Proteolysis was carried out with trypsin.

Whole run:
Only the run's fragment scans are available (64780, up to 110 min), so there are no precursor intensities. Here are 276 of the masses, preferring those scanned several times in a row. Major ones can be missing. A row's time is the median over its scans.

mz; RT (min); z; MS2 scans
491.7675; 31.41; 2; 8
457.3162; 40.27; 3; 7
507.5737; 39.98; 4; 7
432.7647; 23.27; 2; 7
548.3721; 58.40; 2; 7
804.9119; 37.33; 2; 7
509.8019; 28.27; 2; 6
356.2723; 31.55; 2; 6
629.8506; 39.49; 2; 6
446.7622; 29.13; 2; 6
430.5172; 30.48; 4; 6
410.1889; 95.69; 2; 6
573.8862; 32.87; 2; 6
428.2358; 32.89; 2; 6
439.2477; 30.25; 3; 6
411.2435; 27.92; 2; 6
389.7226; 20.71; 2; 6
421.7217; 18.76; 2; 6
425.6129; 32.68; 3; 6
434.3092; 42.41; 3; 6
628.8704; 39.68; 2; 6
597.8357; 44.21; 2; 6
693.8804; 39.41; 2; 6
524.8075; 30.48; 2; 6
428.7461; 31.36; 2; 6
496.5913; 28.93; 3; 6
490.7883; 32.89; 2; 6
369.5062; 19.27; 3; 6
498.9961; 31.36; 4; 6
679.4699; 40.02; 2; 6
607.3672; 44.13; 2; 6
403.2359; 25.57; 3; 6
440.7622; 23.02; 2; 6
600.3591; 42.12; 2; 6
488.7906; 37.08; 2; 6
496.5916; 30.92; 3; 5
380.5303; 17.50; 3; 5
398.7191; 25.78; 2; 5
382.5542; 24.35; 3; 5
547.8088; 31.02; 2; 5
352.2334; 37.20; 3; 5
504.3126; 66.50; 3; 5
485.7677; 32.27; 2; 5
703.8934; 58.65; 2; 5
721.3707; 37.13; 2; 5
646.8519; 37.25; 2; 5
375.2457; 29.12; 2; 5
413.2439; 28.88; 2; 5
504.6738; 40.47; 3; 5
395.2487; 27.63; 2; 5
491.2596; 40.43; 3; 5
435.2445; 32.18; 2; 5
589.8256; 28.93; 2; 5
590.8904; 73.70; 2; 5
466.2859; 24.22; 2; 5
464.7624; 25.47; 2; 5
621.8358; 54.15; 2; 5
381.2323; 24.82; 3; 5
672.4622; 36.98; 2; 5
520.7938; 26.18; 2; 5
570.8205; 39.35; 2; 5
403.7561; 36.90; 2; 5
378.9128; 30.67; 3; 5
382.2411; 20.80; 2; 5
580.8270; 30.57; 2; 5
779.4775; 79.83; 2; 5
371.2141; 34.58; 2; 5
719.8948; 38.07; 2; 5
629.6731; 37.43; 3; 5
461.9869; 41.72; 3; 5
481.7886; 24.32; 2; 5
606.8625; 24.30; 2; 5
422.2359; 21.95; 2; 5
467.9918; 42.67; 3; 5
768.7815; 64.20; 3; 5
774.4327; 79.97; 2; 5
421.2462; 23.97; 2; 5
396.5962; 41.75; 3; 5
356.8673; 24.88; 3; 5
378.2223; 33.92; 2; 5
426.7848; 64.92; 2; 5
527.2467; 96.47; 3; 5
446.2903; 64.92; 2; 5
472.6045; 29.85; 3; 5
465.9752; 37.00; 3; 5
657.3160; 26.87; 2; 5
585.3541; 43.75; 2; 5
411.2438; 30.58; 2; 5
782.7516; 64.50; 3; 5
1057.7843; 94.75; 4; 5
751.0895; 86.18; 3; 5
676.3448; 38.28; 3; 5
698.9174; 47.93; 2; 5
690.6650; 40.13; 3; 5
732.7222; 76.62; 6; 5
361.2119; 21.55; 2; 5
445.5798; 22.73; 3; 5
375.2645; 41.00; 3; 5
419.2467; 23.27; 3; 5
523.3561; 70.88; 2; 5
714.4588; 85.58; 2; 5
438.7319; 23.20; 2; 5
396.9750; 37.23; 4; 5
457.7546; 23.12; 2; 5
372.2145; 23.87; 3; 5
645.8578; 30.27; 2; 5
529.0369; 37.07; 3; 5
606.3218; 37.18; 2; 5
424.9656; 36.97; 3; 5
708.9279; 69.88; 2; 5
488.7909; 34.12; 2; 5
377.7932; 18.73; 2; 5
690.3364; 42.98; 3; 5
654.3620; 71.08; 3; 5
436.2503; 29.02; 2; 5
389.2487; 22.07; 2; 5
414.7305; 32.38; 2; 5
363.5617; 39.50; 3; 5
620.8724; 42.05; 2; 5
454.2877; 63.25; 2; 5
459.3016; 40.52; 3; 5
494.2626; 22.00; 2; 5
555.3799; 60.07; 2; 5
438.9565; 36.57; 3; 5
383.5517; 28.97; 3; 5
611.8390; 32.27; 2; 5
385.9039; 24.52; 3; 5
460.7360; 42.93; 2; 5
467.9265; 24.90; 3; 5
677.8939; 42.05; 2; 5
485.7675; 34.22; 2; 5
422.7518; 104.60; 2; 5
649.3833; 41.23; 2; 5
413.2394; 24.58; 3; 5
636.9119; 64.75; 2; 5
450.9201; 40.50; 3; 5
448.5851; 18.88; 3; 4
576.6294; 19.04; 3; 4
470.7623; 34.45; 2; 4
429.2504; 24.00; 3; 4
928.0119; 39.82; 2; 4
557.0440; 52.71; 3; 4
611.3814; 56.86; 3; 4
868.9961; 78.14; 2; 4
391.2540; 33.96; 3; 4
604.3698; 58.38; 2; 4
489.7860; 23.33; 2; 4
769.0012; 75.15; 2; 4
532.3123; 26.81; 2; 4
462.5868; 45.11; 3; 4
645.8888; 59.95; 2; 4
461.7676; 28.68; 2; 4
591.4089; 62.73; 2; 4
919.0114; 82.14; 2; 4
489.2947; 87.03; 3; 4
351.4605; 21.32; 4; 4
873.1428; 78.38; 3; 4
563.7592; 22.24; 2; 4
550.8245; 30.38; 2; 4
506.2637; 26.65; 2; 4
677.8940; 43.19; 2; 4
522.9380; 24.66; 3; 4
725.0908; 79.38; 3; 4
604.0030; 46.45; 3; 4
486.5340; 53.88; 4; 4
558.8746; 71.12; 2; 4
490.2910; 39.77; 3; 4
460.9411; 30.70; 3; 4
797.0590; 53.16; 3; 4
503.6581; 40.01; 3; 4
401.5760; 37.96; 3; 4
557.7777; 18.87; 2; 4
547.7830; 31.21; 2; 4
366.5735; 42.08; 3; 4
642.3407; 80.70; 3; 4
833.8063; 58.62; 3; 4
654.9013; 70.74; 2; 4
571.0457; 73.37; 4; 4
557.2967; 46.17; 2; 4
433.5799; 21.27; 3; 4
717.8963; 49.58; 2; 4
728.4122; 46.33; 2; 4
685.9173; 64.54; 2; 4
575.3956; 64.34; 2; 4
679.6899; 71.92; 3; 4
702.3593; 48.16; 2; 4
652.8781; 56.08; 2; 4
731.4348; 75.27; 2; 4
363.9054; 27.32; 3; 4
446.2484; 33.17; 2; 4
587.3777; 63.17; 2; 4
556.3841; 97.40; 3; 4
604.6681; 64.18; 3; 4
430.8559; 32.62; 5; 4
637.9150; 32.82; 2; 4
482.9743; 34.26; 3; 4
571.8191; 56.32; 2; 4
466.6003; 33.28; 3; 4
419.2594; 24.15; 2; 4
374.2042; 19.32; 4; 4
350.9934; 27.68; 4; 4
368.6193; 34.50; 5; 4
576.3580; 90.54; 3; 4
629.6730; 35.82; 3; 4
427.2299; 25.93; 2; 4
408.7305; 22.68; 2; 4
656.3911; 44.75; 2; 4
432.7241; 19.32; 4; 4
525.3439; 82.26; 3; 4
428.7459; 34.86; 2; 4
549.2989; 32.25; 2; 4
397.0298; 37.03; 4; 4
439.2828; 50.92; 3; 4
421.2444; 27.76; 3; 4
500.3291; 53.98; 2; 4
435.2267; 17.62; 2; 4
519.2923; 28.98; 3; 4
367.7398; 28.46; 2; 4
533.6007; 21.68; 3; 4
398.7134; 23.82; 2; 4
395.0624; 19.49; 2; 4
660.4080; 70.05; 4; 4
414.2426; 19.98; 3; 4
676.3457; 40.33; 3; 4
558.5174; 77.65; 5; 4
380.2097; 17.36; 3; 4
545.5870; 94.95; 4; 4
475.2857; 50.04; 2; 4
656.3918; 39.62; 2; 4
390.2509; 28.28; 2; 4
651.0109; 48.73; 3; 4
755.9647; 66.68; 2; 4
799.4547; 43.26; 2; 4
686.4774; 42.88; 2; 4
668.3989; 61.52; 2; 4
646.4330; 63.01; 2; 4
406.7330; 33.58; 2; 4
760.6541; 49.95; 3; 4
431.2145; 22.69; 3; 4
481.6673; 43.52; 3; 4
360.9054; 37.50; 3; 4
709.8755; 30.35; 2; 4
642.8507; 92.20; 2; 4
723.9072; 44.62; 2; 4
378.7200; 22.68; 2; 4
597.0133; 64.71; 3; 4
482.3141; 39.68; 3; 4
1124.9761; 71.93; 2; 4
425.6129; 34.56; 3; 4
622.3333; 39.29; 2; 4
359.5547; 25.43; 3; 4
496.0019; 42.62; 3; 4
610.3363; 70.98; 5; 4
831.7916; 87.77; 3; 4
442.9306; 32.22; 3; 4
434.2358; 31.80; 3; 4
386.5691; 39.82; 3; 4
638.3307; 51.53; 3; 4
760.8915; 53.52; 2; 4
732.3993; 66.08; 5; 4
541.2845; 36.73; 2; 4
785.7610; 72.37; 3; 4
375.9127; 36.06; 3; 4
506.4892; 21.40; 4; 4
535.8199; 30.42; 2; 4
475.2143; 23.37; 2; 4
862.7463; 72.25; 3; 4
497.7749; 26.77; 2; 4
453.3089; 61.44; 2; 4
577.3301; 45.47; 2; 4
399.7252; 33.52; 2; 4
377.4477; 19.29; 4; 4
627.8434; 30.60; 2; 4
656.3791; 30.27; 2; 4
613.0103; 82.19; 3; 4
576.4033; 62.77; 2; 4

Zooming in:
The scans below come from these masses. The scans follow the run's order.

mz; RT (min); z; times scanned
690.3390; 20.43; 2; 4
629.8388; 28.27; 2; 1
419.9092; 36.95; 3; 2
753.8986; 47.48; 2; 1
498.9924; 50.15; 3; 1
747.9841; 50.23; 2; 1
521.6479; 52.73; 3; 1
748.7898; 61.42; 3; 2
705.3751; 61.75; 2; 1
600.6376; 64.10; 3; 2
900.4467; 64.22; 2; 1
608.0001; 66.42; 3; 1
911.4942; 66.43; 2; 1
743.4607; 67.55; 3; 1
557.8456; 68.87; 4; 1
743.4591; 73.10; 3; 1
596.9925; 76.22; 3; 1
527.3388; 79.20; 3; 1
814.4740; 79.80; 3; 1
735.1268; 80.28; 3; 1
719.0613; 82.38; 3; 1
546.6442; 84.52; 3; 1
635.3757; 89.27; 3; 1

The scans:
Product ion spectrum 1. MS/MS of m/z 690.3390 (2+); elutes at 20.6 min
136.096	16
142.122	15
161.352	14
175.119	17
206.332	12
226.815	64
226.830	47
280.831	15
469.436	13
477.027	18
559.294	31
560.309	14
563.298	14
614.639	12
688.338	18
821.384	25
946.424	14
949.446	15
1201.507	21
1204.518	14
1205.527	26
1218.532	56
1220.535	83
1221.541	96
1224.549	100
ID: [+304.2071]-EEEEQQQR (prob. 99%)
Fragment assignments:
136.096	16	n/a
142.122	15	n/a
161.352	14	n/a
175.119	17	y1
206.332	12	n/a
226.815	64	n/a
226.830	47	n/a
280.831	15	n/a
469.436	13	n/a
477.027	18	n/a
559.294	31	y4
560.309	14	n/a
563.298	14	b2
614.639	12	n/a
688.338	18	y5
821.384	25	b4
946.424	14	y7
949.446	15	b5
1201.507	21	n/a
1204.518	14	n/a
1205.527	26	n/a
1218.532	56	n/a
1220.535	83	n/a
1221.541	96	n/a
1224.549	100	n/a

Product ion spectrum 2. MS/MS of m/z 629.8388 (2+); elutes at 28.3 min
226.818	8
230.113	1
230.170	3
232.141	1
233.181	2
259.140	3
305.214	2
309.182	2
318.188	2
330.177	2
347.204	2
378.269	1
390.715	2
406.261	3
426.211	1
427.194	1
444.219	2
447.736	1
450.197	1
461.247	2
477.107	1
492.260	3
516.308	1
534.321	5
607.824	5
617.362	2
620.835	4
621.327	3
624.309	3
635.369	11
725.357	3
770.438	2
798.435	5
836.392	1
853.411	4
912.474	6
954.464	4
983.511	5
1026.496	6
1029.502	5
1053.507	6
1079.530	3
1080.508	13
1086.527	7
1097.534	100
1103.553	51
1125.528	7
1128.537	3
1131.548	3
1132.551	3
ID: [+304.2071]-TQTYNATR (prob. 99%)
Fragment assignments:
226.818	8	n/a
230.113	1	n/a
230.170	3	n/a
232.141	1	n/a
233.181	2	n/a
259.140	3	y2-NH3
305.214	2	whole tag
309.182	2	n/a
318.188	2	n/a
330.177	2	y3-NH3
347.204	2	y3
378.269	1	a1
390.715	2	n/a
406.261	3	b1
426.211	1	n/a
427.194	1	n/a
444.219	2	y4-NH3
447.736	1	n/a
450.197	1	int TYNA
461.247	2	y4
477.107	1	n/a
492.260	3	n/a
516.308	1	b2-H2O
534.321	5	b2
607.824	5	n/a
617.362	2	b3-H2O
620.835	4	p-H2O^2
621.327	3	p-NH3^2
624.309	3	y5
635.369	11	b3
725.357	3	y6
770.438	2	a4
798.435	5	b4
836.392	1	y7-NH3
853.411	4	y7
912.474	6	b5
954.464	4	n/a
983.511	5	b6
1026.496	6	n/a
1029.502	5	n/a
1053.507	6	n/a
1079.530	3	n/a
1080.508	13	n/a
1086.527	7	n/a
1097.534	100	n/a
1103.553	51	n/a
1125.528	7	n/a
1128.537	3	n/a
1131.548	3	n/a
1132.551	3	n/a

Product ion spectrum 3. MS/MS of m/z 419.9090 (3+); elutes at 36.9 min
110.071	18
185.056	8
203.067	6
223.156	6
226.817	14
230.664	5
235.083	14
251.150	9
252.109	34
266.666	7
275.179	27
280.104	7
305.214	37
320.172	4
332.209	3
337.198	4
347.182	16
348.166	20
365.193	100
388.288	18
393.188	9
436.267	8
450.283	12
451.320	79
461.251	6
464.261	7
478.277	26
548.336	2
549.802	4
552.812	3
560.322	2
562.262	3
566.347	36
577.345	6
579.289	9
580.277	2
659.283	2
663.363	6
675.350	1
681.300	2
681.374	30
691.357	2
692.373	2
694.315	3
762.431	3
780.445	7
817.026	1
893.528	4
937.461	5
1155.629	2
ID: LNHLVDDK[+304.2071] (prob. 99%)
Fragment assignments:
110.071	18	immonium H
185.056	8	n/a
203.067	6	n/a
223.156	6	int HL-CO
226.817	14	n/a
230.664	5	n/a
235.083	14	n/a
251.150	9	int HL
252.109	34	int NH
266.666	7	n/a
275.179	27	n/a
280.104	7	n/a
305.214	37	whole tag
320.172	4	n/a
332.209	3	n/a
337.198	4	a3
347.182	16	b3-H2O
348.166	20	b3-NH3
365.193	100	b3
388.288	18	n/a
393.188	9	n/a
436.267	8	n/a
450.283	12	a4
451.320	79	y1
461.251	6	b4-NH3
464.261	7	int NHLV
478.277	26	b4
548.336	2	y2-H2O
549.802	4	n/a
552.812	3	n/a
560.322	2	b5-NH3
562.262	3	n/a
566.347	36	y2
577.345	6	b5
579.289	9	n/a
580.277	2	n/a
659.283	2	n/a
663.363	6	y3-H2O
675.350	1	b6-NH3
681.300	2	n/a
681.374	30	y3
691.357	2	n/a
692.373	2	b6
694.315	3	n/a
762.431	3	y4-H2O
780.445	7	y4
817.026	1	n/a
893.528	4	y5
937.461	5	n/a
1155.629	2	n/a

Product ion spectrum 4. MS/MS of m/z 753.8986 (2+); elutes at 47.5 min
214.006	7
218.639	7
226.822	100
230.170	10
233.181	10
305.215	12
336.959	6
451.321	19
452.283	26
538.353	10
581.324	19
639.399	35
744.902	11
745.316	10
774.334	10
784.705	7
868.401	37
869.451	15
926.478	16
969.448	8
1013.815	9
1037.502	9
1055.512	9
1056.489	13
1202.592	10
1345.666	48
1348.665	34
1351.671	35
ID: [+304.2071]-FEGN[+0.9840]DTSK[+304.2071] (prob. 90%)
Fragment assignments:
214.006	7	n/a
218.639	7	n/a
226.822	100	n/a
230.170	10	n/a
233.181	10	n/a
305.215	12	whole tag
336.959	6	n/a
451.321	19	y1
452.283	26	b1
538.353	10	y2
581.324	19	b2
639.399	35	y3
744.902	11	p-H2O^2
745.316	10	n/a
774.334	10	n/a
784.705	7	n/a
868.401	37	b5
869.451	15	y5
926.478	16	y6
969.448	8	b6
1013.815	9	n/a
1037.502	9	y7-H2O
1055.512	9	y7
1056.489	13	b7
1202.592	10	n/a
1345.666	48	n/a
1348.665	34	n/a
1351.671	35	n/a

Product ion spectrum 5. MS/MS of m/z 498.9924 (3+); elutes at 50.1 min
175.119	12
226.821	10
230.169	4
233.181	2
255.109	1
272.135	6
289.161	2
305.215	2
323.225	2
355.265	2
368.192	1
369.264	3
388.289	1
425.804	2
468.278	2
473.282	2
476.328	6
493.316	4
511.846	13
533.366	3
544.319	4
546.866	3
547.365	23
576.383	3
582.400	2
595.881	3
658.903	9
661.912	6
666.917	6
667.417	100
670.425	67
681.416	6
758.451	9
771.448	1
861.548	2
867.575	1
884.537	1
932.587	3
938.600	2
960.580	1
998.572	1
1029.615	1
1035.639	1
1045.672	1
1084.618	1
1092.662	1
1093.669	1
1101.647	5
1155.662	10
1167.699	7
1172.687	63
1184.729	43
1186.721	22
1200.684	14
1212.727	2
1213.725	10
ID: [+304.2071]-K[+304.2071]LTAAINR (prob. 99%)
Fragment assignments:
175.119	12	y1
226.821	10	n/a
230.169	4	n/a
233.181	2	n/a
255.109	1	n/a
272.135	6	y2-NH3
289.161	2	y2
305.215	2	whole tag
323.225	2	n/a
355.265	2	n/a
368.192	1	n/a
369.264	3	b1^2
388.289	1	n/a
425.804	2	b2^2
468.278	2	n/a
473.282	2	y4
476.328	6	b3^2
493.316	4	p-NH3^3
511.846	13	b4^2
533.366	3	n/a
544.319	4	y5
546.866	3	n/a
547.365	23	b5^2
576.383	3	n/a
582.400	2	n/a
595.881	3	n/a
658.903	9	n/a
661.912	6	n/a
666.917	6	n/a
667.417	100	n/a
670.425	67	n/a
681.416	6	n/a
758.451	9	y7
771.448	1	n/a
861.548	2	n/a
867.575	1	n/a
884.537	1	n/a
932.587	3	n/a
938.600	2	n/a
960.580	1	n/a
998.572	1	n/a
1029.615	1	n/a
1035.639	1	n/a
1045.672	1	n/a
1084.618	1	n/a
1092.662	1	n/a
1093.669	1	n/a
1101.647	5	n/a
1155.662	10	n/a
1167.699	7	n/a
1172.687	63	n/a
1184.729	43	n/a
1186.721	22	n/a
1200.684	14	n/a
1212.727	2	n/a
1213.725	10	n/a

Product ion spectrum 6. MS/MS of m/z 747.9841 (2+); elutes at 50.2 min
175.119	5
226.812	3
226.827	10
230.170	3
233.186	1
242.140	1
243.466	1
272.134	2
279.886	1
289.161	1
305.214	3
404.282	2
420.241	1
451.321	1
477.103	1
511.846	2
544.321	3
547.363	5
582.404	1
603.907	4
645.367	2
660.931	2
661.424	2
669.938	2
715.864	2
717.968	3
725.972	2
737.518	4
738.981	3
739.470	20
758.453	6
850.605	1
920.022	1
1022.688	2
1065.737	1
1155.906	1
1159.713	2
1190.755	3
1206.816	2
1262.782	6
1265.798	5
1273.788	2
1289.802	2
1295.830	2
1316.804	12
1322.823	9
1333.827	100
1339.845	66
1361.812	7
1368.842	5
Same neutral mass as scan 5, at another charge and at about the same time. The peaks in common include scan 5's b4^2, b5^2, y1, y2, y5 and y7.
ID: [+304.2071]-K[+304.2071]LTAAINR (prob. 99%)
Fragment assignments:
175.119	5	y1
226.812	3	n/a
226.827	10	n/a
230.170	3	n/a
233.186	1	n/a
242.140	1	n/a
243.466	1	n/a
272.134	2	y2-NH3
279.886	1	n/a
289.161	1	y2
305.214	3	whole tag
404.282	2	n/a
420.241	1	n/a
451.321	1	n/a
477.103	1	n/a
511.846	2	b4^2
544.321	3	y5
547.363	5	b5^2
582.404	1	n/a
603.907	4	b6^2
645.367	2	y6
660.931	2	b7^2
661.424	2	n/a
669.938	2	n/a
715.864	2	n/a
717.968	3	n/a
725.972	2	n/a
737.518	4	b1
738.981	3	p-H2O^2
739.470	20	p-NH3^2
758.453	6	y7
850.605	1	b2
920.022	1	n/a
1022.688	2	b4
1065.737	1	n/a
1155.906	1	n/a
1159.713	2	n/a
1190.755	3	n/a
1206.816	2	b6
1262.782	6	n/a
1265.798	5	n/a
1273.788	2	n/a
1289.802	2	n/a
1295.830	2	n/a
1316.804	12	n/a
1322.823	9	n/a
1333.827	100	n/a
1339.845	66	n/a
1361.812	7	n/a
1368.842	5	n/a

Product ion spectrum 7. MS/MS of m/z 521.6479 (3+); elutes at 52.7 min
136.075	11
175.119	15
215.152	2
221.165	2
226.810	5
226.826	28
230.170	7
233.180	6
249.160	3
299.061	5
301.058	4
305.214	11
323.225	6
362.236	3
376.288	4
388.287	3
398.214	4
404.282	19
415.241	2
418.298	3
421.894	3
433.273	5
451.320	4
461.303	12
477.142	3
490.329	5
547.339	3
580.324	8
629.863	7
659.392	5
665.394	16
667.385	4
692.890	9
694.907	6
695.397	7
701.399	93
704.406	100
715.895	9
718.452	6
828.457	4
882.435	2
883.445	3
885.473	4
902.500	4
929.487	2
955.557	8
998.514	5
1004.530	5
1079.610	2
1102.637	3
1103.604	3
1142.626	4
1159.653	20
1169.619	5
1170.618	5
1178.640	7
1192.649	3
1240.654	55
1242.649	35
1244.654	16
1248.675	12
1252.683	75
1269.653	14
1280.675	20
ID: [+304.2071]-VGFGYGK[+304.2071]AR (prob. 99%)
Fragment assignments:
136.075	11	immonium Y
175.119	15	y1
215.152	2	n/a
221.165	2	n/a
226.810	5	n/a
226.826	28	n/a
230.170	7	n/a
233.180	6	n/a
249.160	3	n/a
299.061	5	n/a
301.058	4	n/a
305.214	11	whole tag
323.225	6	n/a
362.236	3	n/a
376.288	4	a1
388.287	3	n/a
398.214	4	n/a
404.282	19	b1
415.241	2	n/a
418.298	3	n/a
421.894	3	n/a
433.273	5	n/a
451.320	4	n/a
461.303	12	b2
477.142	3	n/a
490.329	5	n/a
547.339	3	n/a
580.324	8	y8^2
629.863	7	n/a
659.392	5	b7^2
665.394	16	b4
667.385	4	n/a
692.890	9	n/a
694.907	6	b8^2
695.397	7	n/a
701.399	93	n/a
704.406	100	n/a
715.895	9	n/a
718.452	6	y4-NH3
828.457	4	b5
882.435	2	n/a
883.445	3	n/a
885.473	4	b6
902.500	4	n/a
929.487	2	n/a
955.557	8	y6
998.514	5	n/a
1004.530	5	n/a
1079.610	2	n/a
1102.637	3	y7
1103.604	3	n/a
1142.626	4	y8-NH3
1159.653	20	y8
1169.619	5	n/a
1170.618	5	n/a
1178.640	7	n/a
1192.649	3	n/a
1240.654	55	n/a
1242.649	35	n/a
1244.654	16	n/a
1248.675	12	n/a
1252.683	75	n/a
1269.653	14	n/a
1280.675	20	n/a

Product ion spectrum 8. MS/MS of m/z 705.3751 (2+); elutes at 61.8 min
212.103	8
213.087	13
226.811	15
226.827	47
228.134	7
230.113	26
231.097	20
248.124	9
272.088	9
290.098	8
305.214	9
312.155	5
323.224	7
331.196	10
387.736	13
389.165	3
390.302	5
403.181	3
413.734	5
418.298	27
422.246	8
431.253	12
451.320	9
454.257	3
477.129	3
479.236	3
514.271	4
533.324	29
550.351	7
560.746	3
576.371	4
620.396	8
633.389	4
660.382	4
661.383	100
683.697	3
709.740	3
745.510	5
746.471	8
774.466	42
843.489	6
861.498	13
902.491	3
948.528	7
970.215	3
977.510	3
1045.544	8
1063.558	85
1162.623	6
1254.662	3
ID: [+304.2071]-IDQLSSDVQT (prob. 99%)
Fragment assignments:
212.103	8	n/a
213.087	13	n/a
226.811	15	n/a
226.827	47	n/a
228.134	7	int VQ
230.113	26	y2-H2O
231.097	20	y2-NH3
248.124	9	y2
272.088	9	int SSD-H2O
290.098	8	int SSD
305.214	9	whole tag
312.155	5	n/a
323.224	7	n/a
331.196	10	n/a
387.736	13	n/a
389.165	3	int SSDV
390.302	5	a1
403.181	3	int LSSD
413.734	5	n/a
418.298	27	b1
422.246	8	n/a
431.253	12	n/a
451.320	9	n/a
454.257	3	n/a
477.129	3	n/a
479.236	3	n/a
514.271	4	n/a
533.324	29	b2
550.351	7	n/a
560.746	3	n/a
576.371	4	n/a
620.396	8	n/a
633.389	4	a3
660.382	4	n/a
661.383	100	b3
683.697	3	n/a
709.740	3	n/a
745.510	5	n/a
746.471	8	a4
774.466	42	b4
843.489	6	b5-H2O
861.498	13	b5
902.491	3	n/a
948.528	7	b6
970.215	3	n/a
977.510	3	n/a
1045.544	8	b7-H2O
1063.558	85	b7
1162.623	6	b8
1254.662	3	n/a

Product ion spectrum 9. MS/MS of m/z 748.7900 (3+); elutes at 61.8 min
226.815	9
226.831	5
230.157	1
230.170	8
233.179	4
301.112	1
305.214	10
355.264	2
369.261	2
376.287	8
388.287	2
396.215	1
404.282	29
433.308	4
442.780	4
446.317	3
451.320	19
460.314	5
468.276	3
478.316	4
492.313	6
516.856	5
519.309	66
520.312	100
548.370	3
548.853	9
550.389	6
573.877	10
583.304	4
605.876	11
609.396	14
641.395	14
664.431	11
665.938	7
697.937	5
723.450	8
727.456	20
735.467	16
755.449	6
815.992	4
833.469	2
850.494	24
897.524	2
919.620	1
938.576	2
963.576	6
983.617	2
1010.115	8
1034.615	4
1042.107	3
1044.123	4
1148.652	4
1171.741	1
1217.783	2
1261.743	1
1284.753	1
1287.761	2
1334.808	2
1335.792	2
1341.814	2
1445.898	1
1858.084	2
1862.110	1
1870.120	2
ID: [+304.2071]-K[+304.2071]M[+15.9949]VINALN[+0.9840]ANVK[+304.2071] (prob. 99%)
Fragment assignments:
226.815	9	n/a
226.831	5	n/a
230.157	1	n/a
230.170	8	n/a
233.179	4	n/a
301.112	1	int N[+0.9840]AN
305.214	10	whole tag
355.264	2	n/a
369.261	2	b1^2
376.287	8	n/a
388.287	2	n/a
396.215	1	n/a
404.282	29	n/a
433.308	4	y1-H2O
442.780	4	b2^2
446.317	3	n/a
451.320	19	y1
460.314	5	n/a
468.276	3	n/a
478.316	4	n/a
492.313	6	b3^2
516.856	5	n/a
519.309	66	n/a
520.312	100	n/a
548.370	3	n/a
548.853	9	b4^2
550.389	6	y2
573.877	10	n/a
583.304	4	n/a
605.876	11	b5^2
609.396	14	n/a
641.395	14	b6^2
664.431	11	y3
665.938	7	n/a
697.937	5	b7^2
723.450	8	n/a
727.456	20	p-CH4SO^3
735.467	16	y4
755.449	6	b8^2
815.992	4	n/a
833.469	2	y5-NH3
850.494	24	y5
897.524	2	b11^2
919.620	1	b3-CH4SO
938.576	2	n/a
963.576	6	y6
983.617	2	b3
1010.115	8	n/a
1034.615	4	y7
1042.107	3	n/a
1044.123	4	n/a
1148.652	4	y8
1171.741	1	n/a
1217.783	2	b6-CH4SO
1261.743	1	y9
1284.753	1	n/a
1287.761	2	n/a
1334.808	2	n/a
1335.792	2	n/a
1341.814	2	n/a
1445.898	1	b8-CH4SO
1858.084	2	n/a
1862.110	1	n/a
1870.120	2	n/a

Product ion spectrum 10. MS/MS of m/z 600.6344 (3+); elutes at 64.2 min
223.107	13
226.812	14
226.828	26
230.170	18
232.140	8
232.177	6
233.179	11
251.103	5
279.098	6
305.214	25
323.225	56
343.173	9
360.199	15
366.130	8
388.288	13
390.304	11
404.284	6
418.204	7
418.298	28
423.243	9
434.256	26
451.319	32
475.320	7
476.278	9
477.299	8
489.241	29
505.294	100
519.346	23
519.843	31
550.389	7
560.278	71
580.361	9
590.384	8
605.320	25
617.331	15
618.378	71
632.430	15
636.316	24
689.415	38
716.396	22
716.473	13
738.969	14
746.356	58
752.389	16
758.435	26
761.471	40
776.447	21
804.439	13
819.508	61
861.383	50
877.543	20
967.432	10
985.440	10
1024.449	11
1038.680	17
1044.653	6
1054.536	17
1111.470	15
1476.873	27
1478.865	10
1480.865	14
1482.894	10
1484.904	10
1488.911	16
ID: [+304.2071]-EAIASYDWAENAR (prob. 99%)
Fragment assignments:
223.107	13	int SY-CO
226.812	14	n/a
226.828	26	n/a
230.170	18	n/a
232.140	8	n/a
232.177	6	n/a
233.179	11	n/a
251.103	5	int SY
279.098	6	int YD
305.214	25	whole tag
323.225	56	n/a
343.173	9	y3-NH3
360.199	15	y3
366.130	8	int SYD
388.288	13	n/a
390.304	11	n/a
404.284	6	n/a
418.204	7	n/a
418.298	28	n/a
423.243	9	n/a
434.256	26	b1
451.319	32	n/a
475.320	7	n/a
476.278	9	n/a
477.299	8	a2
489.241	29	y4
505.294	100	b2
519.346	23	n/a
519.843	31	n/a
550.389	7	n/a
560.278	71	y5
580.361	9	n/a
590.384	8	a3
605.320	25	n/a
617.331	15	n/a
618.378	71	b3
632.430	15	n/a
636.316	24	n/a
689.415	38	b4
716.396	22	n/a
716.473	13	n/a
738.969	14	n/a
746.356	58	y6
752.389	16	n/a
758.435	26	b5-H2O
761.471	40	n/a
776.447	21	b5
804.439	13	n/a
819.508	61	n/a
861.383	50	y7
877.543	20	n/a
967.432	10	n/a
985.440	10	n/a
1024.449	11	y8
1038.680	17	n/a
1044.653	6	n/a
1054.536	17	b7
1111.470	15	y9
1476.873	27	n/a
1478.865	10	n/a
1480.865	14	n/a
1482.894	10	n/a
1484.904	10	n/a
1488.911	16	n/a

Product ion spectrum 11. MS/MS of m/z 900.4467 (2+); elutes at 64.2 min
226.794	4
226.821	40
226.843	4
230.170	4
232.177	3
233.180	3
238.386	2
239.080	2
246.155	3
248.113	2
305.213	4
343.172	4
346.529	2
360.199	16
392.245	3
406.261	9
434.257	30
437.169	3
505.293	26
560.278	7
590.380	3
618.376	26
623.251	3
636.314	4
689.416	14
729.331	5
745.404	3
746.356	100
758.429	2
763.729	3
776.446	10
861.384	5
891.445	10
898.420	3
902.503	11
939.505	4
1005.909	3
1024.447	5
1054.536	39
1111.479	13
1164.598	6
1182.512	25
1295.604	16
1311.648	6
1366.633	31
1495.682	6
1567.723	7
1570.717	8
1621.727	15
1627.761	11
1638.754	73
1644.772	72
Same neutral mass as scan 10, in a different charge state and at about the same time. Shared peaks include scan 10's b5, b7, y3, y5, y6, y7, y8 and y9.
ID: [+304.2071]-EAIASYDWAENAR (prob. 99%)
Fragment assignments:
226.794	4	n/a
226.821	40	n/a
226.843	4	n/a
230.170	4	n/a
232.177	3	n/a
233.180	3	n/a
238.386	2	n/a
239.080	2	n/a
246.155	3	y2
248.113	2	n/a
305.213	4	whole tag
343.172	4	y3-NH3
346.529	2	n/a
360.199	16	y3
392.245	3	n/a
406.261	9	a1
434.257	30	b1
437.169	3	int ASYD
505.293	26	b2
560.278	7	y5
590.380	3	a3
618.376	26	b3
623.251	3	n/a
636.314	4	n/a
689.416	14	b4
729.331	5	y6-NH3
745.404	3	n/a
746.356	100	y6
758.429	2	b5-H2O
763.729	3	n/a
776.446	10	b5
861.384	5	y7
891.445	10	p-H2O^2
898.420	3	n/a
902.503	11	n/a
939.505	4	b6
1005.909	3	n/a
1024.447	5	y8
1054.536	39	b7
1111.479	13	y9
1164.598	6	n/a
1182.512	25	y10
1295.604	16	y11
1311.648	6	b9
1366.633	31	y12
1495.682	6	n/a
1567.723	7	n/a
1570.717	8	n/a
1621.727	15	n/a
1627.761	11	n/a
1638.754	73	n/a
1644.772	72	n/a

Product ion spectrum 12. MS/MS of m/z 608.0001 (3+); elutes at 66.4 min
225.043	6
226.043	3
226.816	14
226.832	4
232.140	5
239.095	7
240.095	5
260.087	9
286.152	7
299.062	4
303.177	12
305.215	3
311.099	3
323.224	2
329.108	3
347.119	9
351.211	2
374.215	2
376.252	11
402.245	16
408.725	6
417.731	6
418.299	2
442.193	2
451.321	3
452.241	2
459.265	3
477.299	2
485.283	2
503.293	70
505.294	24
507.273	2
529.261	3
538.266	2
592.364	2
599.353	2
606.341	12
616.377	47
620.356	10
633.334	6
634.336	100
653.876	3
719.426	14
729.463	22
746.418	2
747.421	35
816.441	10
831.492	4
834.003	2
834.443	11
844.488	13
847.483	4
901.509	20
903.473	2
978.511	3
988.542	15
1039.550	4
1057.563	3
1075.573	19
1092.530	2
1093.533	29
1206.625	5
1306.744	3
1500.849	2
ID: [+304.2071]-AEEISSGDLITVAGR (prob. 99%)
Fragment assignments:
225.043	6	n/a
226.043	3	n/a
226.816	14	n/a
226.832	4	n/a
232.140	5	y2
239.095	7	n/a
240.095	5	n/a
260.087	9	int SGD
286.152	7	y3-NH3
299.062	4	n/a
303.177	12	y3
305.215	3	whole tag
311.099	3	n/a
323.224	2	n/a
329.108	3	n/a
347.119	9	int SSGD
351.211	2	n/a
374.215	2	n/a
376.252	11	b1
402.245	16	y4
408.725	6	n/a
417.731	6	n/a
418.299	2	n/a
442.193	2	n/a
451.321	3	n/a
452.241	2	n/a
459.265	3	n/a
477.299	2	a2
485.283	2	y5-H2O
503.293	70	y5
505.294	24	b2
507.273	2	n/a
529.261	3	n/a
538.266	2	n/a
592.364	2	n/a
599.353	2	y6-NH3
606.341	12	a3
616.377	47	y6
620.356	10	n/a
633.334	6	n/a
634.336	100	b3
653.876	3	n/a
719.426	14	a4
729.463	22	y7
746.418	2	n/a
747.421	35	b4
816.441	10	b5-H2O
831.492	4	n/a
834.003	2	n/a
834.443	11	n/a
844.488	13	y8
847.483	4	n/a
901.509	20	y9
903.473	2	b6-H2O
978.511	3	b7
988.542	15	y10
1039.550	4	n/a
1057.563	3	y11-H2O
1075.573	19	y11
1092.530	2	n/a
1093.533	29	b8
1206.625	5	b9
1306.744	3	n/a
1500.849	2	n/a

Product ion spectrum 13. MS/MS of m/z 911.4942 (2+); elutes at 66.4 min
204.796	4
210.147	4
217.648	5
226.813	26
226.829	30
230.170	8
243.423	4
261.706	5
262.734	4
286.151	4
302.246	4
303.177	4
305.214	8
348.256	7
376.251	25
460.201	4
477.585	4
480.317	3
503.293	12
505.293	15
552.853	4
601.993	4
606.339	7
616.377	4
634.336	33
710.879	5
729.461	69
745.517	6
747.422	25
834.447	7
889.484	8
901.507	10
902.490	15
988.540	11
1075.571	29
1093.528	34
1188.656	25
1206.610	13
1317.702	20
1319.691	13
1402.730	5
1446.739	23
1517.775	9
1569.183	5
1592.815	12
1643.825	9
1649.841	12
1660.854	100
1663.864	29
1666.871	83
Same neutral mass as scan 12, in a different charge state and at about the same time. Shared peaks include that scan's b9, y3, y5, y6, y7, y9, y10 and y11.
ID: [+304.2071]-AEEISSGDLITVAGR (prob. 99%)
Fragment assignments:
204.796	4	n/a
210.147	4	n/a
217.648	5	n/a
226.813	26	n/a
226.829	30	n/a
230.170	8	n/a
243.423	4	n/a
261.706	5	n/a
262.734	4	n/a
286.151	4	y3-NH3
302.246	4	n/a
303.177	4	y3
305.214	8	whole tag
348.256	7	a1
376.251	25	b1
460.201	4	n/a
477.585	4	n/a
480.317	3	n/a
503.293	12	y5
505.293	15	b2
552.853	4	n/a
601.993	4	n/a
606.339	7	a3
616.377	4	y6
634.336	33	b3
710.879	5	n/a
729.461	69	y7
745.517	6	n/a
747.422	25	b4
834.447	7	b5
889.484	8	n/a
901.507	10	y9
902.490	15	p-H2O^2
988.540	11	y10
1075.571	29	y11
1093.528	34	b8
1188.656	25	y12
1206.610	13	b9
1317.702	20	y13
1319.691	13	b10
1402.730	5	b11-H2O
1446.739	23	y14
1517.775	9	n/a
1569.183	5	n/a
1592.815	12	n/a
1643.825	9	n/a
1649.841	12	n/a
1660.854	100	n/a
1663.864	29	n/a
1666.871	83	n/a

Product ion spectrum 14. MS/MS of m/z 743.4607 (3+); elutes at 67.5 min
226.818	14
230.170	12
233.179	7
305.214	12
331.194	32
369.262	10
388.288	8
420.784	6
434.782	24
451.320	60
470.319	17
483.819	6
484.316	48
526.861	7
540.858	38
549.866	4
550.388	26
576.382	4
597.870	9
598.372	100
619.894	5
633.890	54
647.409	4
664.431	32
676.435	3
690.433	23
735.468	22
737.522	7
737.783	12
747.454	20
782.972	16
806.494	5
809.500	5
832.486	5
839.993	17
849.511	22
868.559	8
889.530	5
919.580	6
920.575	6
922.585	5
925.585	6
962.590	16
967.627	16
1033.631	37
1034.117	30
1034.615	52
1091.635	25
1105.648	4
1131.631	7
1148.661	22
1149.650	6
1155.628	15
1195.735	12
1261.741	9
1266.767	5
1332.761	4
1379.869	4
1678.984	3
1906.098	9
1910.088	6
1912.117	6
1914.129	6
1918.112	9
Relative to scan 9, this peptide measures about 15.99 Da lighter. The peaks in common include scan 9's b1^2, y1, y2, y3, y4, y8 and y9. Moved by the same mass, divided by the ion's charge: scan 9's b2^2 to 434.782, b3 to 967.627, b3^2 to 484.316, b4^2 to 540.858, b8^2 to 747.454.
ID: [+304.2071]-K[+304.2071]MVIN[+0.9840]ALNANVK[+304.2071] (prob. 99%)
Fragment assignments:
226.818	14	n/a
230.170	12	n/a
233.179	7	n/a
305.214	12	whole tag
331.194	32	n/a
369.262	10	b1^2
388.288	8	n/a
420.784	6	n/a
434.782	24	b2^2
451.320	60	y1
470.319	17	n/a
483.819	6	n/a
484.316	48	b3^2
526.861	7	n/a
540.858	38	b4^2
549.866	4	n/a
550.388	26	y2
576.382	4	n/a
597.870	9	n/a
598.372	100	b5^2
619.894	5	n/a
633.890	54	b6^2
647.409	4	y3-NH3
664.431	32	y3
676.435	3	n/a
690.433	23	b7^2
735.468	22	y4
737.522	7	b1
737.783	12	p-NH3^3
747.454	20	b8^2
782.972	16	b9^2
806.494	5	n/a
809.500	5	n/a
832.486	5	y5-NH3
839.993	17	b10^2
849.511	22	y5
868.559	8	b2
889.530	5	b11^2
919.580	6	n/a
920.575	6	n/a
922.585	5	n/a
925.585	6	n/a
962.590	16	y6
967.627	16	b3
1033.631	37	y7
1034.117	30	n/a
1034.615	52	n/a
1091.635	25	n/a
1105.648	4	n/a
1131.631	7	y8-NH3
1148.661	22	y8
1149.650	6	n/a
1155.628	15	n/a
1195.735	12	b5
1261.741	9	y9
1266.767	5	b6
1332.761	4	n/a
1379.869	4	b7
1678.984	3	b10
1906.098	9	n/a
1910.088	6	n/a
1912.117	6	n/a
1914.129	6	n/a
1918.112	9	n/a

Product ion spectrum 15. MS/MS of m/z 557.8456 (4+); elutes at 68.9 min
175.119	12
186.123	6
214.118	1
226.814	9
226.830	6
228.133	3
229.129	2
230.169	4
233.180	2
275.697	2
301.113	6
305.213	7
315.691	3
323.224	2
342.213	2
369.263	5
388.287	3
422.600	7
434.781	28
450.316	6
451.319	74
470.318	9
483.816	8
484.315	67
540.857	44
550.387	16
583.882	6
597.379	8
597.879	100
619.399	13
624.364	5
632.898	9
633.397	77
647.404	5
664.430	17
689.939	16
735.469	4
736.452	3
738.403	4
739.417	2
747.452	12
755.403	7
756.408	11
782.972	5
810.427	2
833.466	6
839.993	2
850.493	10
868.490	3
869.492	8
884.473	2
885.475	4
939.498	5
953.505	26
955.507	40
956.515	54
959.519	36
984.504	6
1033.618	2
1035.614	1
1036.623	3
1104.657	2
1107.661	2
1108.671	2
The same neutral mass as scan 14, in a different charge state. A modification may sit on another residue here, which would move the fragments between the two sites. Recurring here: scan 14's b4^2, b8^2, b9^2, b10^2, y1, y2, y3 and y4.
ID: [+304.2071]-K[+304.2071]MVINALN[+0.9840]ANVK[+304.2071] (prob. 99%)
Fragment assignments:
175.119	12	n/a
186.123	6	int NV-CO
214.118	1	int NV
226.814	9	n/a
226.830	6	n/a
228.133	3	int IN
229.129	2	n/a
230.169	4	n/a
233.180	2	n/a
275.697	2	y2^2
301.113	6	int N[+0.9840]AN
305.213	7	whole tag
315.691	3	n/a
323.224	2	n/a
342.213	2	n/a
369.263	5	b1^2
388.287	3	n/a
422.600	7	n/a
434.781	28	b2^2
450.316	6	n/a
451.319	74	y1
470.318	9	n/a
483.816	8	n/a
484.315	67	b3^2
540.857	44	b4^2
550.387	16	y2
583.882	6	n/a
597.379	8	n/a
597.879	100	b5^2
619.399	13	n/a
624.364	5	n/a
632.898	9	n/a
633.397	77	b6^2
647.404	5	y3-NH3
664.430	17	y3
689.939	16	b7^2
735.469	4	y4
736.452	3	n/a
738.403	4	n/a
739.417	2	n/a
747.452	12	b8^2
755.403	7	n/a
756.408	11	n/a
782.972	5	b9^2
810.427	2	n/a
833.466	6	y5-NH3
839.993	2	b10^2
850.493	10	y5
868.490	3	n/a
869.492	8	n/a
884.473	2	n/a
885.475	4	n/a
939.498	5	n/a
953.505	26	n/a
955.507	40	n/a
956.515	54	n/a
959.519	36	n/a
984.504	6	n/a
1033.618	2	n/a
1035.614	1	n/a
1036.623	3	n/a
1104.657	2	n/a
1107.661	2	n/a
1108.671	2	n/a

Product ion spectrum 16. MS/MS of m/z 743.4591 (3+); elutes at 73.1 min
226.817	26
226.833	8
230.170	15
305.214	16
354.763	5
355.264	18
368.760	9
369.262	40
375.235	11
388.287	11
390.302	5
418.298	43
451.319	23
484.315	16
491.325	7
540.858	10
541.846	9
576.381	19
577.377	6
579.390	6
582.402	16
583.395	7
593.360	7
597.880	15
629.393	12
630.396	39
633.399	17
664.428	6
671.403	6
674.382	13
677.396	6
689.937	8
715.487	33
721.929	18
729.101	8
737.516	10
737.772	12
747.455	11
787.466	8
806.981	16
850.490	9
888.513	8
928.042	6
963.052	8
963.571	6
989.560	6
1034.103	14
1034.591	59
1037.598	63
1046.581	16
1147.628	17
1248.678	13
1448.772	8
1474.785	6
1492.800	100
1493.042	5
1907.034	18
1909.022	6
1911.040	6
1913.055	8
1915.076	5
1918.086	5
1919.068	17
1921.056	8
The same neutral mass as scan 15, in a different charge state, but 4 min later. Recurring here: that scan's b4^2, b5^2, b6^2, b7^2, b8^2, y1, y3 and y5.
ID: [+304.2071]-K[+304.2071]MVINALN[+0.9840]ANVK[+304.2071] (prob. 98%)
Fragment assignments:
226.817	26	n/a
226.833	8	n/a
230.170	15	n/a
305.214	16	whole tag
354.763	5	n/a
355.264	18	n/a
368.760	9	n/a
369.262	40	b1^2
375.235	11	n/a
388.287	11	n/a
390.302	5	n/a
418.298	43	n/a
451.319	23	y1
484.315	16	b3^2
491.325	7	n/a
540.858	10	b4^2
541.846	9	n/a
576.381	19	n/a
577.377	6	n/a
579.390	6	n/a
582.402	16	n/a
583.395	7	n/a
593.360	7	n/a
597.880	15	b5^2
629.393	12	n/a
630.396	39	n/a
633.399	17	b6^2
664.428	6	y3
671.403	6	n/a
674.382	13	n/a
677.396	6	n/a
689.937	8	b7^2
715.487	33	n/a
721.929	18	n/a
729.101	8	n/a
737.516	10	b1
737.772	12	n/a
747.455	11	b8^2
787.466	8	n/a
806.981	16	n/a
850.490	9	y5
888.513	8	n/a
928.042	6	n/a
963.052	8	n/a
963.571	6	y6
989.560	6	n/a
1034.103	14	n/a
1034.591	59	n/a
1037.598	63	n/a
1046.581	16	n/a
1147.628	17	n/a
1248.678	13	n/a
1448.772	8	n/a
1474.785	6	n/a
1492.800	100	n/a
1493.042	5	n/a
1907.034	18	n/a
1909.022	6	n/a
1911.040	6	n/a
1913.055	8	n/a
1915.076	5	n/a
1918.086	5	n/a
1919.068	17	n/a
1921.056	8	n/a

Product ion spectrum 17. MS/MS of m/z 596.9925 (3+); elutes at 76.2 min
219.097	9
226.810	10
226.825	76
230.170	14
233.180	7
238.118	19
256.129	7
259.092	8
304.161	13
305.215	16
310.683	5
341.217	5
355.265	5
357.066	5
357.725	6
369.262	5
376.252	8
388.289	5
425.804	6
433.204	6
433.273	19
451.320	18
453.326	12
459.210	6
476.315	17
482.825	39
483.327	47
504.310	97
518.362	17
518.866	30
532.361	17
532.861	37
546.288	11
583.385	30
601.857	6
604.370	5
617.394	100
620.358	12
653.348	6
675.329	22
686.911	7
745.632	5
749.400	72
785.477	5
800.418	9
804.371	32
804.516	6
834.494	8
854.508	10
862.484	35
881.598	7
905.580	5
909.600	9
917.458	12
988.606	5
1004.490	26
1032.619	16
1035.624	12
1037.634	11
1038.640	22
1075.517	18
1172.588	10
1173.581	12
ID: [+304.2071]-AGALPASLEQ[+0.9840]LEER (prob. 99%)
Fragment assignments:
219.097	9	n/a
226.810	10	n/a
226.825	76	n/a
230.170	14	n/a
233.180	7	n/a
238.118	19	int PAS-H2O
256.129	7	int PAS
259.092	8	n/a
304.161	13	y2
305.215	16	whole tag
310.683	5	n/a
341.217	5	n/a
355.265	5	n/a
357.066	5	n/a
357.725	6	n/a
369.262	5	n/a
376.252	8	b1
388.289	5	n/a
425.804	6	n/a
433.204	6	y3
433.273	19	b2
451.320	18	n/a
453.326	12	n/a
459.210	6	int SLEQ[+0.9840]
476.315	17	a3
482.825	39	n/a
483.327	47	n/a
504.310	97	b3
518.362	17	n/a
518.866	30	n/a
532.361	17	n/a
532.861	37	n/a
546.288	11	y4
583.385	30	n/a
601.857	6	n/a
604.370	5	n/a
617.394	100	b4
620.358	12	n/a
653.348	6	n/a
675.329	22	y5
686.911	7	n/a
745.632	5	n/a
749.400	72	n/a
785.477	5	b6
800.418	9	n/a
804.371	32	y6
804.516	6	n/a
834.494	8	n/a
854.508	10	b7-H2O
862.484	35	n/a
881.598	7	n/a
905.580	5	n/a
909.600	9	n/a
917.458	12	y7
988.606	5	n/a
1004.490	26	y8
1032.619	16	n/a
1035.624	12	n/a
1037.634	11	n/a
1038.640	22	n/a
1075.517	18	y9
1172.588	10	y10
1173.581	12	n/a

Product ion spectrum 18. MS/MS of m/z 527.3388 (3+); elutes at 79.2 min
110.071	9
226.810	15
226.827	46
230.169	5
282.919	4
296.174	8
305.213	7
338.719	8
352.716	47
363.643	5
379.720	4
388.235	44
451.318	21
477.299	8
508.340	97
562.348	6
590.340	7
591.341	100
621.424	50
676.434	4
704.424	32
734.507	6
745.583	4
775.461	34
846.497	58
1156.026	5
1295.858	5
ID: [+304.2071]-TANIAAIIGK[+304.2071] (prob. 99%)
Fragment assignments:
110.071	9	n/a
226.810	15	n/a
226.827	46	n/a
230.169	5	n/a
282.919	4	n/a
296.174	8	n/a
305.213	7	whole tag
338.719	8	n/a
352.716	47	n/a
363.643	5	n/a
379.720	4	n/a
388.235	44	n/a
451.318	21	y1
477.299	8	b2
508.340	97	y2
562.348	6	n/a
590.340	7	n/a
591.341	100	b3
621.424	50	y3
676.434	4	a4
704.424	32	b4
734.507	6	y4
745.583	4	n/a
775.461	34	b5
846.497	58	b6
1156.026	5	n/a
1295.858	5	n/a

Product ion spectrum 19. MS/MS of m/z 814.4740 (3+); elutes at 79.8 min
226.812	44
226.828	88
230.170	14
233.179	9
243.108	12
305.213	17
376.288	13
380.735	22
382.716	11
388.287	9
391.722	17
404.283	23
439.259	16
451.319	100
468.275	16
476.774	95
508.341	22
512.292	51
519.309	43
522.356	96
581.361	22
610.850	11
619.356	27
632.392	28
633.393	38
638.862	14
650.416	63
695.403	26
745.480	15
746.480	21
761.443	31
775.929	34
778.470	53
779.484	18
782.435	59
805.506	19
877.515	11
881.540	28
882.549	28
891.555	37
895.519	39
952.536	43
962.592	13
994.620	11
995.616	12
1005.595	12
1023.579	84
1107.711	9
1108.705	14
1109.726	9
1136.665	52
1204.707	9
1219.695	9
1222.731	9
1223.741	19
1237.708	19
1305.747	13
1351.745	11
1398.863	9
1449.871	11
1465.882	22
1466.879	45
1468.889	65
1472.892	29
ID: [+304.2071]-YINSLGALTGGQALQQAK[+304.2071] (prob. 99%)
Fragment assignments:
226.812	44	n/a
226.828	88	n/a
230.170	14	n/a
233.179	9	n/a
243.108	12	int GGQ
305.213	17	whole tag
376.288	13	n/a
380.735	22	n/a
382.716	11	n/a
388.287	9	n/a
391.722	17	n/a
404.283	23	n/a
439.259	16	n/a
451.319	100	y1
468.275	16	b1
476.774	95	n/a
508.341	22	n/a
512.292	51	n/a
519.309	43	n/a
522.356	96	y2
581.361	22	b2
610.850	11	n/a
619.356	27	n/a
632.392	28	n/a
633.393	38	y3-NH3
638.862	14	n/a
650.416	63	y3
695.403	26	b3
745.480	15	n/a
746.480	21	n/a
761.443	31	y4-NH3
775.929	34	n/a
778.470	53	y4
779.484	18	n/a
782.435	59	b4
805.506	19	n/a
877.515	11	b5-H2O
881.540	28	n/a
882.549	28	n/a
891.555	37	y5
895.519	39	b5
952.536	43	b6
962.592	13	y6
994.620	11	n/a
995.616	12	n/a
1005.595	12	n/a
1023.579	84	b7
1107.711	9	n/a
1108.705	14	n/a
1109.726	9	n/a
1136.665	52	b8
1204.707	9	y9
1219.695	9	b9-H2O
1222.731	9	n/a
1223.741	19	n/a
1237.708	19	b9
1305.747	13	y10
1351.745	11	b11
1398.863	9	n/a
1449.871	11	n/a
1465.882	22	n/a
1466.879	45	n/a
1468.889	65	n/a
1472.892	29	n/a

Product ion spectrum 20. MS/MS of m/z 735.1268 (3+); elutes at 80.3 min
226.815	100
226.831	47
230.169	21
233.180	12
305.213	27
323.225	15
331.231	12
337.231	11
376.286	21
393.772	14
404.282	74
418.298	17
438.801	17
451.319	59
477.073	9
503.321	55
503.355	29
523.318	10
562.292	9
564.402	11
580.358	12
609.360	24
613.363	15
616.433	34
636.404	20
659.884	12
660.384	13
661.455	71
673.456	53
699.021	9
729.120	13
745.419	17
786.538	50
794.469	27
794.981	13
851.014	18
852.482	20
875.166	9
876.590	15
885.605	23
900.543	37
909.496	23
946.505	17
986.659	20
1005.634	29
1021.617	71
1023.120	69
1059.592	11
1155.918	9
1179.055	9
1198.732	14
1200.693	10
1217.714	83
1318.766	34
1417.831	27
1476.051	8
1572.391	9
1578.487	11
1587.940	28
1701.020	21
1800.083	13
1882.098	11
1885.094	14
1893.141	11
ID: [+304.2071]-VVLGLVTPDEGVIK[+304.2071]R (prob. 99%)
Fragment assignments:
226.815	100	n/a
226.831	47	n/a
230.169	21	n/a
233.180	12	n/a
305.213	27	whole tag
323.225	15	n/a
331.231	12	n/a
337.231	11	n/a
376.286	21	a1
393.772	14	n/a
404.282	74	b1
418.298	17	n/a
438.801	17	y5^2
451.319	59	n/a
477.073	9	n/a
503.321	55	y6^2
503.355	29	b2
523.318	10	n/a
562.292	9	n/a
564.402	11	n/a
580.358	12	n/a
609.360	24	y8^2
613.363	15	n/a
616.433	34	b3
636.404	20	n/a
659.884	12	y9^2
660.384	13	y9^2 13C
661.455	71	n/a
673.456	53	b4
699.021	9	n/a
729.120	13	p-H2O^3
745.419	17	n/a
786.538	50	b5
794.469	27	y12^2
794.981	13	n/a
851.014	18	y13^2
852.482	20	n/a
875.166	9	n/a
876.590	15	y5
885.605	23	b6
900.543	37	y14^2
909.496	23	n/a
946.505	17	n/a
986.659	20	b7
1005.634	29	y6
1021.617	71	n/a
1023.120	69	n/a
1059.592	11	n/a
1155.918	9	n/a
1179.055	9	n/a
1198.732	14	b9
1200.693	10	y8-NH3
1217.714	83	y8
1318.766	34	y9
1417.831	27	y10
1476.051	8	n/a
1572.391	9	n/a
1578.487	11	n/a
1587.940	28	y12
1701.020	21	y13
1800.083	13	y14
1882.098	11	n/a
1885.094	14	n/a
1893.141	11	n/a

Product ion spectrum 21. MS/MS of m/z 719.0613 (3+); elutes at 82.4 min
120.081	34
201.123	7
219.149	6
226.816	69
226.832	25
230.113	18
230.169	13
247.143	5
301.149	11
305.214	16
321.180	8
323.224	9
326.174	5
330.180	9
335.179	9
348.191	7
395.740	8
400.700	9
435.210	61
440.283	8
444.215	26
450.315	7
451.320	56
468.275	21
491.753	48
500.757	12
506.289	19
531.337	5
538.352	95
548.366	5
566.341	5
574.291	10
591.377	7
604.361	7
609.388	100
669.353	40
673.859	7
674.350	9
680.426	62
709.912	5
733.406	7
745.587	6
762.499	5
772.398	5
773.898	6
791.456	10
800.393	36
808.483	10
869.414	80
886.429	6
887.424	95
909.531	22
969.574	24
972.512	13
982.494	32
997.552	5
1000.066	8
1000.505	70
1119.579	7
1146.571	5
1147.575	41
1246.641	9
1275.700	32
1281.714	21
ID: [+304.2071]-NSYMSIFVTQAASK[+304.2071] (prob. 99%)
Fragment assignments:
120.081	34	immonium F
201.123	7	int SI
219.149	6	int FV-CO
226.816	69	n/a
226.832	25	n/a
230.113	18	int TQ
230.169	13	n/a
247.143	5	int FV
301.149	11	int TQA
305.214	16	whole tag
321.180	8	n/a
323.224	9	n/a
326.174	5	n/a
330.180	9	int SIF-H2O
335.179	9	n/a
348.191	7	int SIF
395.740	8	y5-H2O^2
400.700	9	n/a
435.210	61	n/a
440.283	8	n/a
444.215	26	n/a
450.315	7	n/a
451.320	56	y1
468.275	21	n/a
491.753	48	n/a
500.757	12	n/a
506.289	19	b2
531.337	5	n/a
538.352	95	y2
548.366	5	n/a
566.341	5	n/a
574.291	10	n/a
591.377	7	y3-H2O
604.361	7	n/a
609.388	100	y3
669.353	40	b3
673.859	7	n/a
674.350	9	n/a
680.426	62	y4
709.912	5	n/a
733.406	7	n/a
745.587	6	n/a
762.499	5	n/a
772.398	5	a4
773.898	6	n/a
791.456	10	y5-NH3
800.393	36	b4
808.483	10	y5
869.414	80	b5-H2O
886.429	6	n/a
887.424	95	b5
909.531	22	y6
969.574	24	n/a
972.512	13	a6
982.494	32	b6-H2O
997.552	5	n/a
1000.066	8	n/a
1000.505	70	b6
1119.579	7	a7
1146.571	5	n/a
1147.575	41	b7
1246.641	9	b8
1275.700	32	n/a
1281.714	21	n/a

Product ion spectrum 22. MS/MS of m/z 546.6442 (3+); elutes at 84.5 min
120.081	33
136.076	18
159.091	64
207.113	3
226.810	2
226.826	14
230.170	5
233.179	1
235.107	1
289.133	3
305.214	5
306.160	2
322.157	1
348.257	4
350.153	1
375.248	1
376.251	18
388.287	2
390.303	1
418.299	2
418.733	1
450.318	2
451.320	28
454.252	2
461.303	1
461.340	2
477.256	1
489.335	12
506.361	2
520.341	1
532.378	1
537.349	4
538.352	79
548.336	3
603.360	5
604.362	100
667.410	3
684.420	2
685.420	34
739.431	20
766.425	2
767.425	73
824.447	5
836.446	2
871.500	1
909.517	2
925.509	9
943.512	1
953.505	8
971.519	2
ID: [+304.2071]-AIDYWFSK[+304.2071] (prob. 99%)
Fragment assignments:
120.081	33	immonium F
136.076	18	immonium Y
159.091	64	immonium W
207.113	3	int FS-CO
226.810	2	n/a
226.826	14	n/a
230.170	5	n/a
233.179	1	n/a
235.107	1	int FS
289.133	3	n/a
305.214	5	whole tag
306.160	2	n/a
322.157	1	int YW-CO
348.257	4	a1
350.153	1	int YW
375.248	1	n/a
376.251	18	b1
388.287	2	n/a
390.303	1	n/a
418.299	2	n/a
418.733	1	n/a
450.318	2	n/a
451.320	28	y1
454.252	2	n/a
461.303	1	n/a
461.340	2	a2
477.256	1	n/a
489.335	12	b2
506.361	2	n/a
520.341	1	y2-H2O
532.378	1	n/a
537.349	4	n/a
538.352	79	y2
548.336	3	n/a
603.360	5	n/a
604.362	100	b3
667.410	3	y3-H2O
684.420	2	n/a
685.420	34	y3
739.431	20	a4
766.425	2	n/a
767.425	73	b4
824.447	5	n/a
836.446	2	n/a
871.500	1	y4
909.517	2	n/a
925.509	9	a5
943.512	1	n/a
953.505	8	b5
971.519	2	n/a

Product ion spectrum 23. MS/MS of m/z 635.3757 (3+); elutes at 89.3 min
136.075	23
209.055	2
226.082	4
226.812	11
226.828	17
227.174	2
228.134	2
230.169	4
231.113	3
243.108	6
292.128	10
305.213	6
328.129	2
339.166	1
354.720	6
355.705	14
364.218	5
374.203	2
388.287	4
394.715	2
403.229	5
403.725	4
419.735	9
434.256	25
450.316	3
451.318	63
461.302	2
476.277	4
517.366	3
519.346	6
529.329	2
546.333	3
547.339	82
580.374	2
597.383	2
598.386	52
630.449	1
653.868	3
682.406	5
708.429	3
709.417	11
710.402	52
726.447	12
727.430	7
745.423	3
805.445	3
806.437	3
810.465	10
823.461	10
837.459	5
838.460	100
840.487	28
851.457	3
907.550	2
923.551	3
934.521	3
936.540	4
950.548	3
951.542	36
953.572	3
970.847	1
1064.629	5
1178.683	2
ID: [+304.2071]-EIYQLINQFK[+304.2071] (prob. 99%)
Fragment assignments:
136.075	23	immonium Y
209.055	2	n/a
226.082	4	n/a
226.812	11	n/a
226.828	17	n/a
227.174	2	int LI
228.134	2	int IN
230.169	4	n/a
231.113	3	n/a
243.108	6	int NQ
292.128	10	int YQ
305.213	6	whole tag
328.129	2	n/a
339.166	1	n/a
354.720	6	n/a
355.705	14	n/a
364.218	5	n/a
374.203	2	n/a
388.287	4	n/a
394.715	2	n/a
403.229	5	n/a
403.725	4	n/a
419.735	9	n/a
434.256	25	b1
450.316	3	n/a
451.318	63	y1
461.302	2	n/a
476.277	4	n/a
517.366	3	n/a
519.346	6	a2
529.329	2	b2-H2O
546.333	3	n/a
547.339	82	b2
580.374	2	y2-H2O
597.383	2	n/a
598.386	52	y2
630.449	1	n/a
653.868	3	n/a
682.406	5	a3
708.429	3	n/a
709.417	11	y3-NH3
710.402	52	b3
726.447	12	y3
727.430	7	n/a
745.423	3	n/a
805.445	3	n/a
806.437	3	n/a
810.465	10	a4
823.461	10	y4-NH3
837.459	5	n/a
838.460	100	b4
840.487	28	y4
851.457	3	n/a
907.550	2	n/a
923.551	3	a5
934.521	3	b5-NH3
936.540	4	y5-NH3
950.548	3	n/a
951.542	36	b5
953.572	3	y5
970.847	1	n/a
1064.629	5	b6
1178.683	2	n/a

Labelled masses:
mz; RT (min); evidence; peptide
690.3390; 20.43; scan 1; [+304.2071]-EEEEQQQR
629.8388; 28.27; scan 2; [+304.2071]-TQTYNATR
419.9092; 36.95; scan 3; LNHLVDDK[+304.2071]
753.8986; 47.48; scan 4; [+304.2071]-FEGN[+0.9840]DTSK[+304.2071]
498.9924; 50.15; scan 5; [+304.2071]-K[+304.2071]LTAAINR
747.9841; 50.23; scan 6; [+304.2071]-K[+304.2071]LTAAINR
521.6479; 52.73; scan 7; [+304.2071]-VGFGYGK[+304.2071]AR
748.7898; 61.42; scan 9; [+304.2071]-K[+304.2071]M[+15.9949]VINALN[+0.9840]ANVK[+304.2071]
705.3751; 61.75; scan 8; [+304.2071]-IDQLSSDVQT
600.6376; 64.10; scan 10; [+304.2071]-EAIASYDWAENAR
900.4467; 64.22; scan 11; [+304.2071]-EAIASYDWAENAR
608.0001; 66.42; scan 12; [+304.2071]-AEEISSGDLITVAGR
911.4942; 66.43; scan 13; [+304.2071]-AEEISSGDLITVAGR
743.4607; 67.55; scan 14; [+304.2071]-K[+304.2071]MVIN[+0.9840]ALNANVK[+304.2071]
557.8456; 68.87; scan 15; [+304.2071]-K[+304.2071]MVINALN[+0.9840]ANVK[+304.2071]
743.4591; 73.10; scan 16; [+304.2071]-K[+304.2071]MVINALN[+0.9840]ANVK[+304.2071]
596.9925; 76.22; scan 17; [+304.2071]-AGALPASLEQ[+0.9840]LEER
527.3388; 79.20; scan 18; [+304.2071]-TANIAAIIGK[+304.2071]
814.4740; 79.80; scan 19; [+304.2071]-YINSLGALTGGQALQQAK[+304.2071]
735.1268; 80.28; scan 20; [+304.2071]-VVLGLVTPDEGVIK[+304.2071]R
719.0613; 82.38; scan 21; [+304.2071]-NSYMSIFVTQAASK[+304.2071]
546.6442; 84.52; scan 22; [+304.2071]-AIDYWFSK[+304.2071]
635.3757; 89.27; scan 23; [+304.2071]-EIYQLINQFK[+304.2071]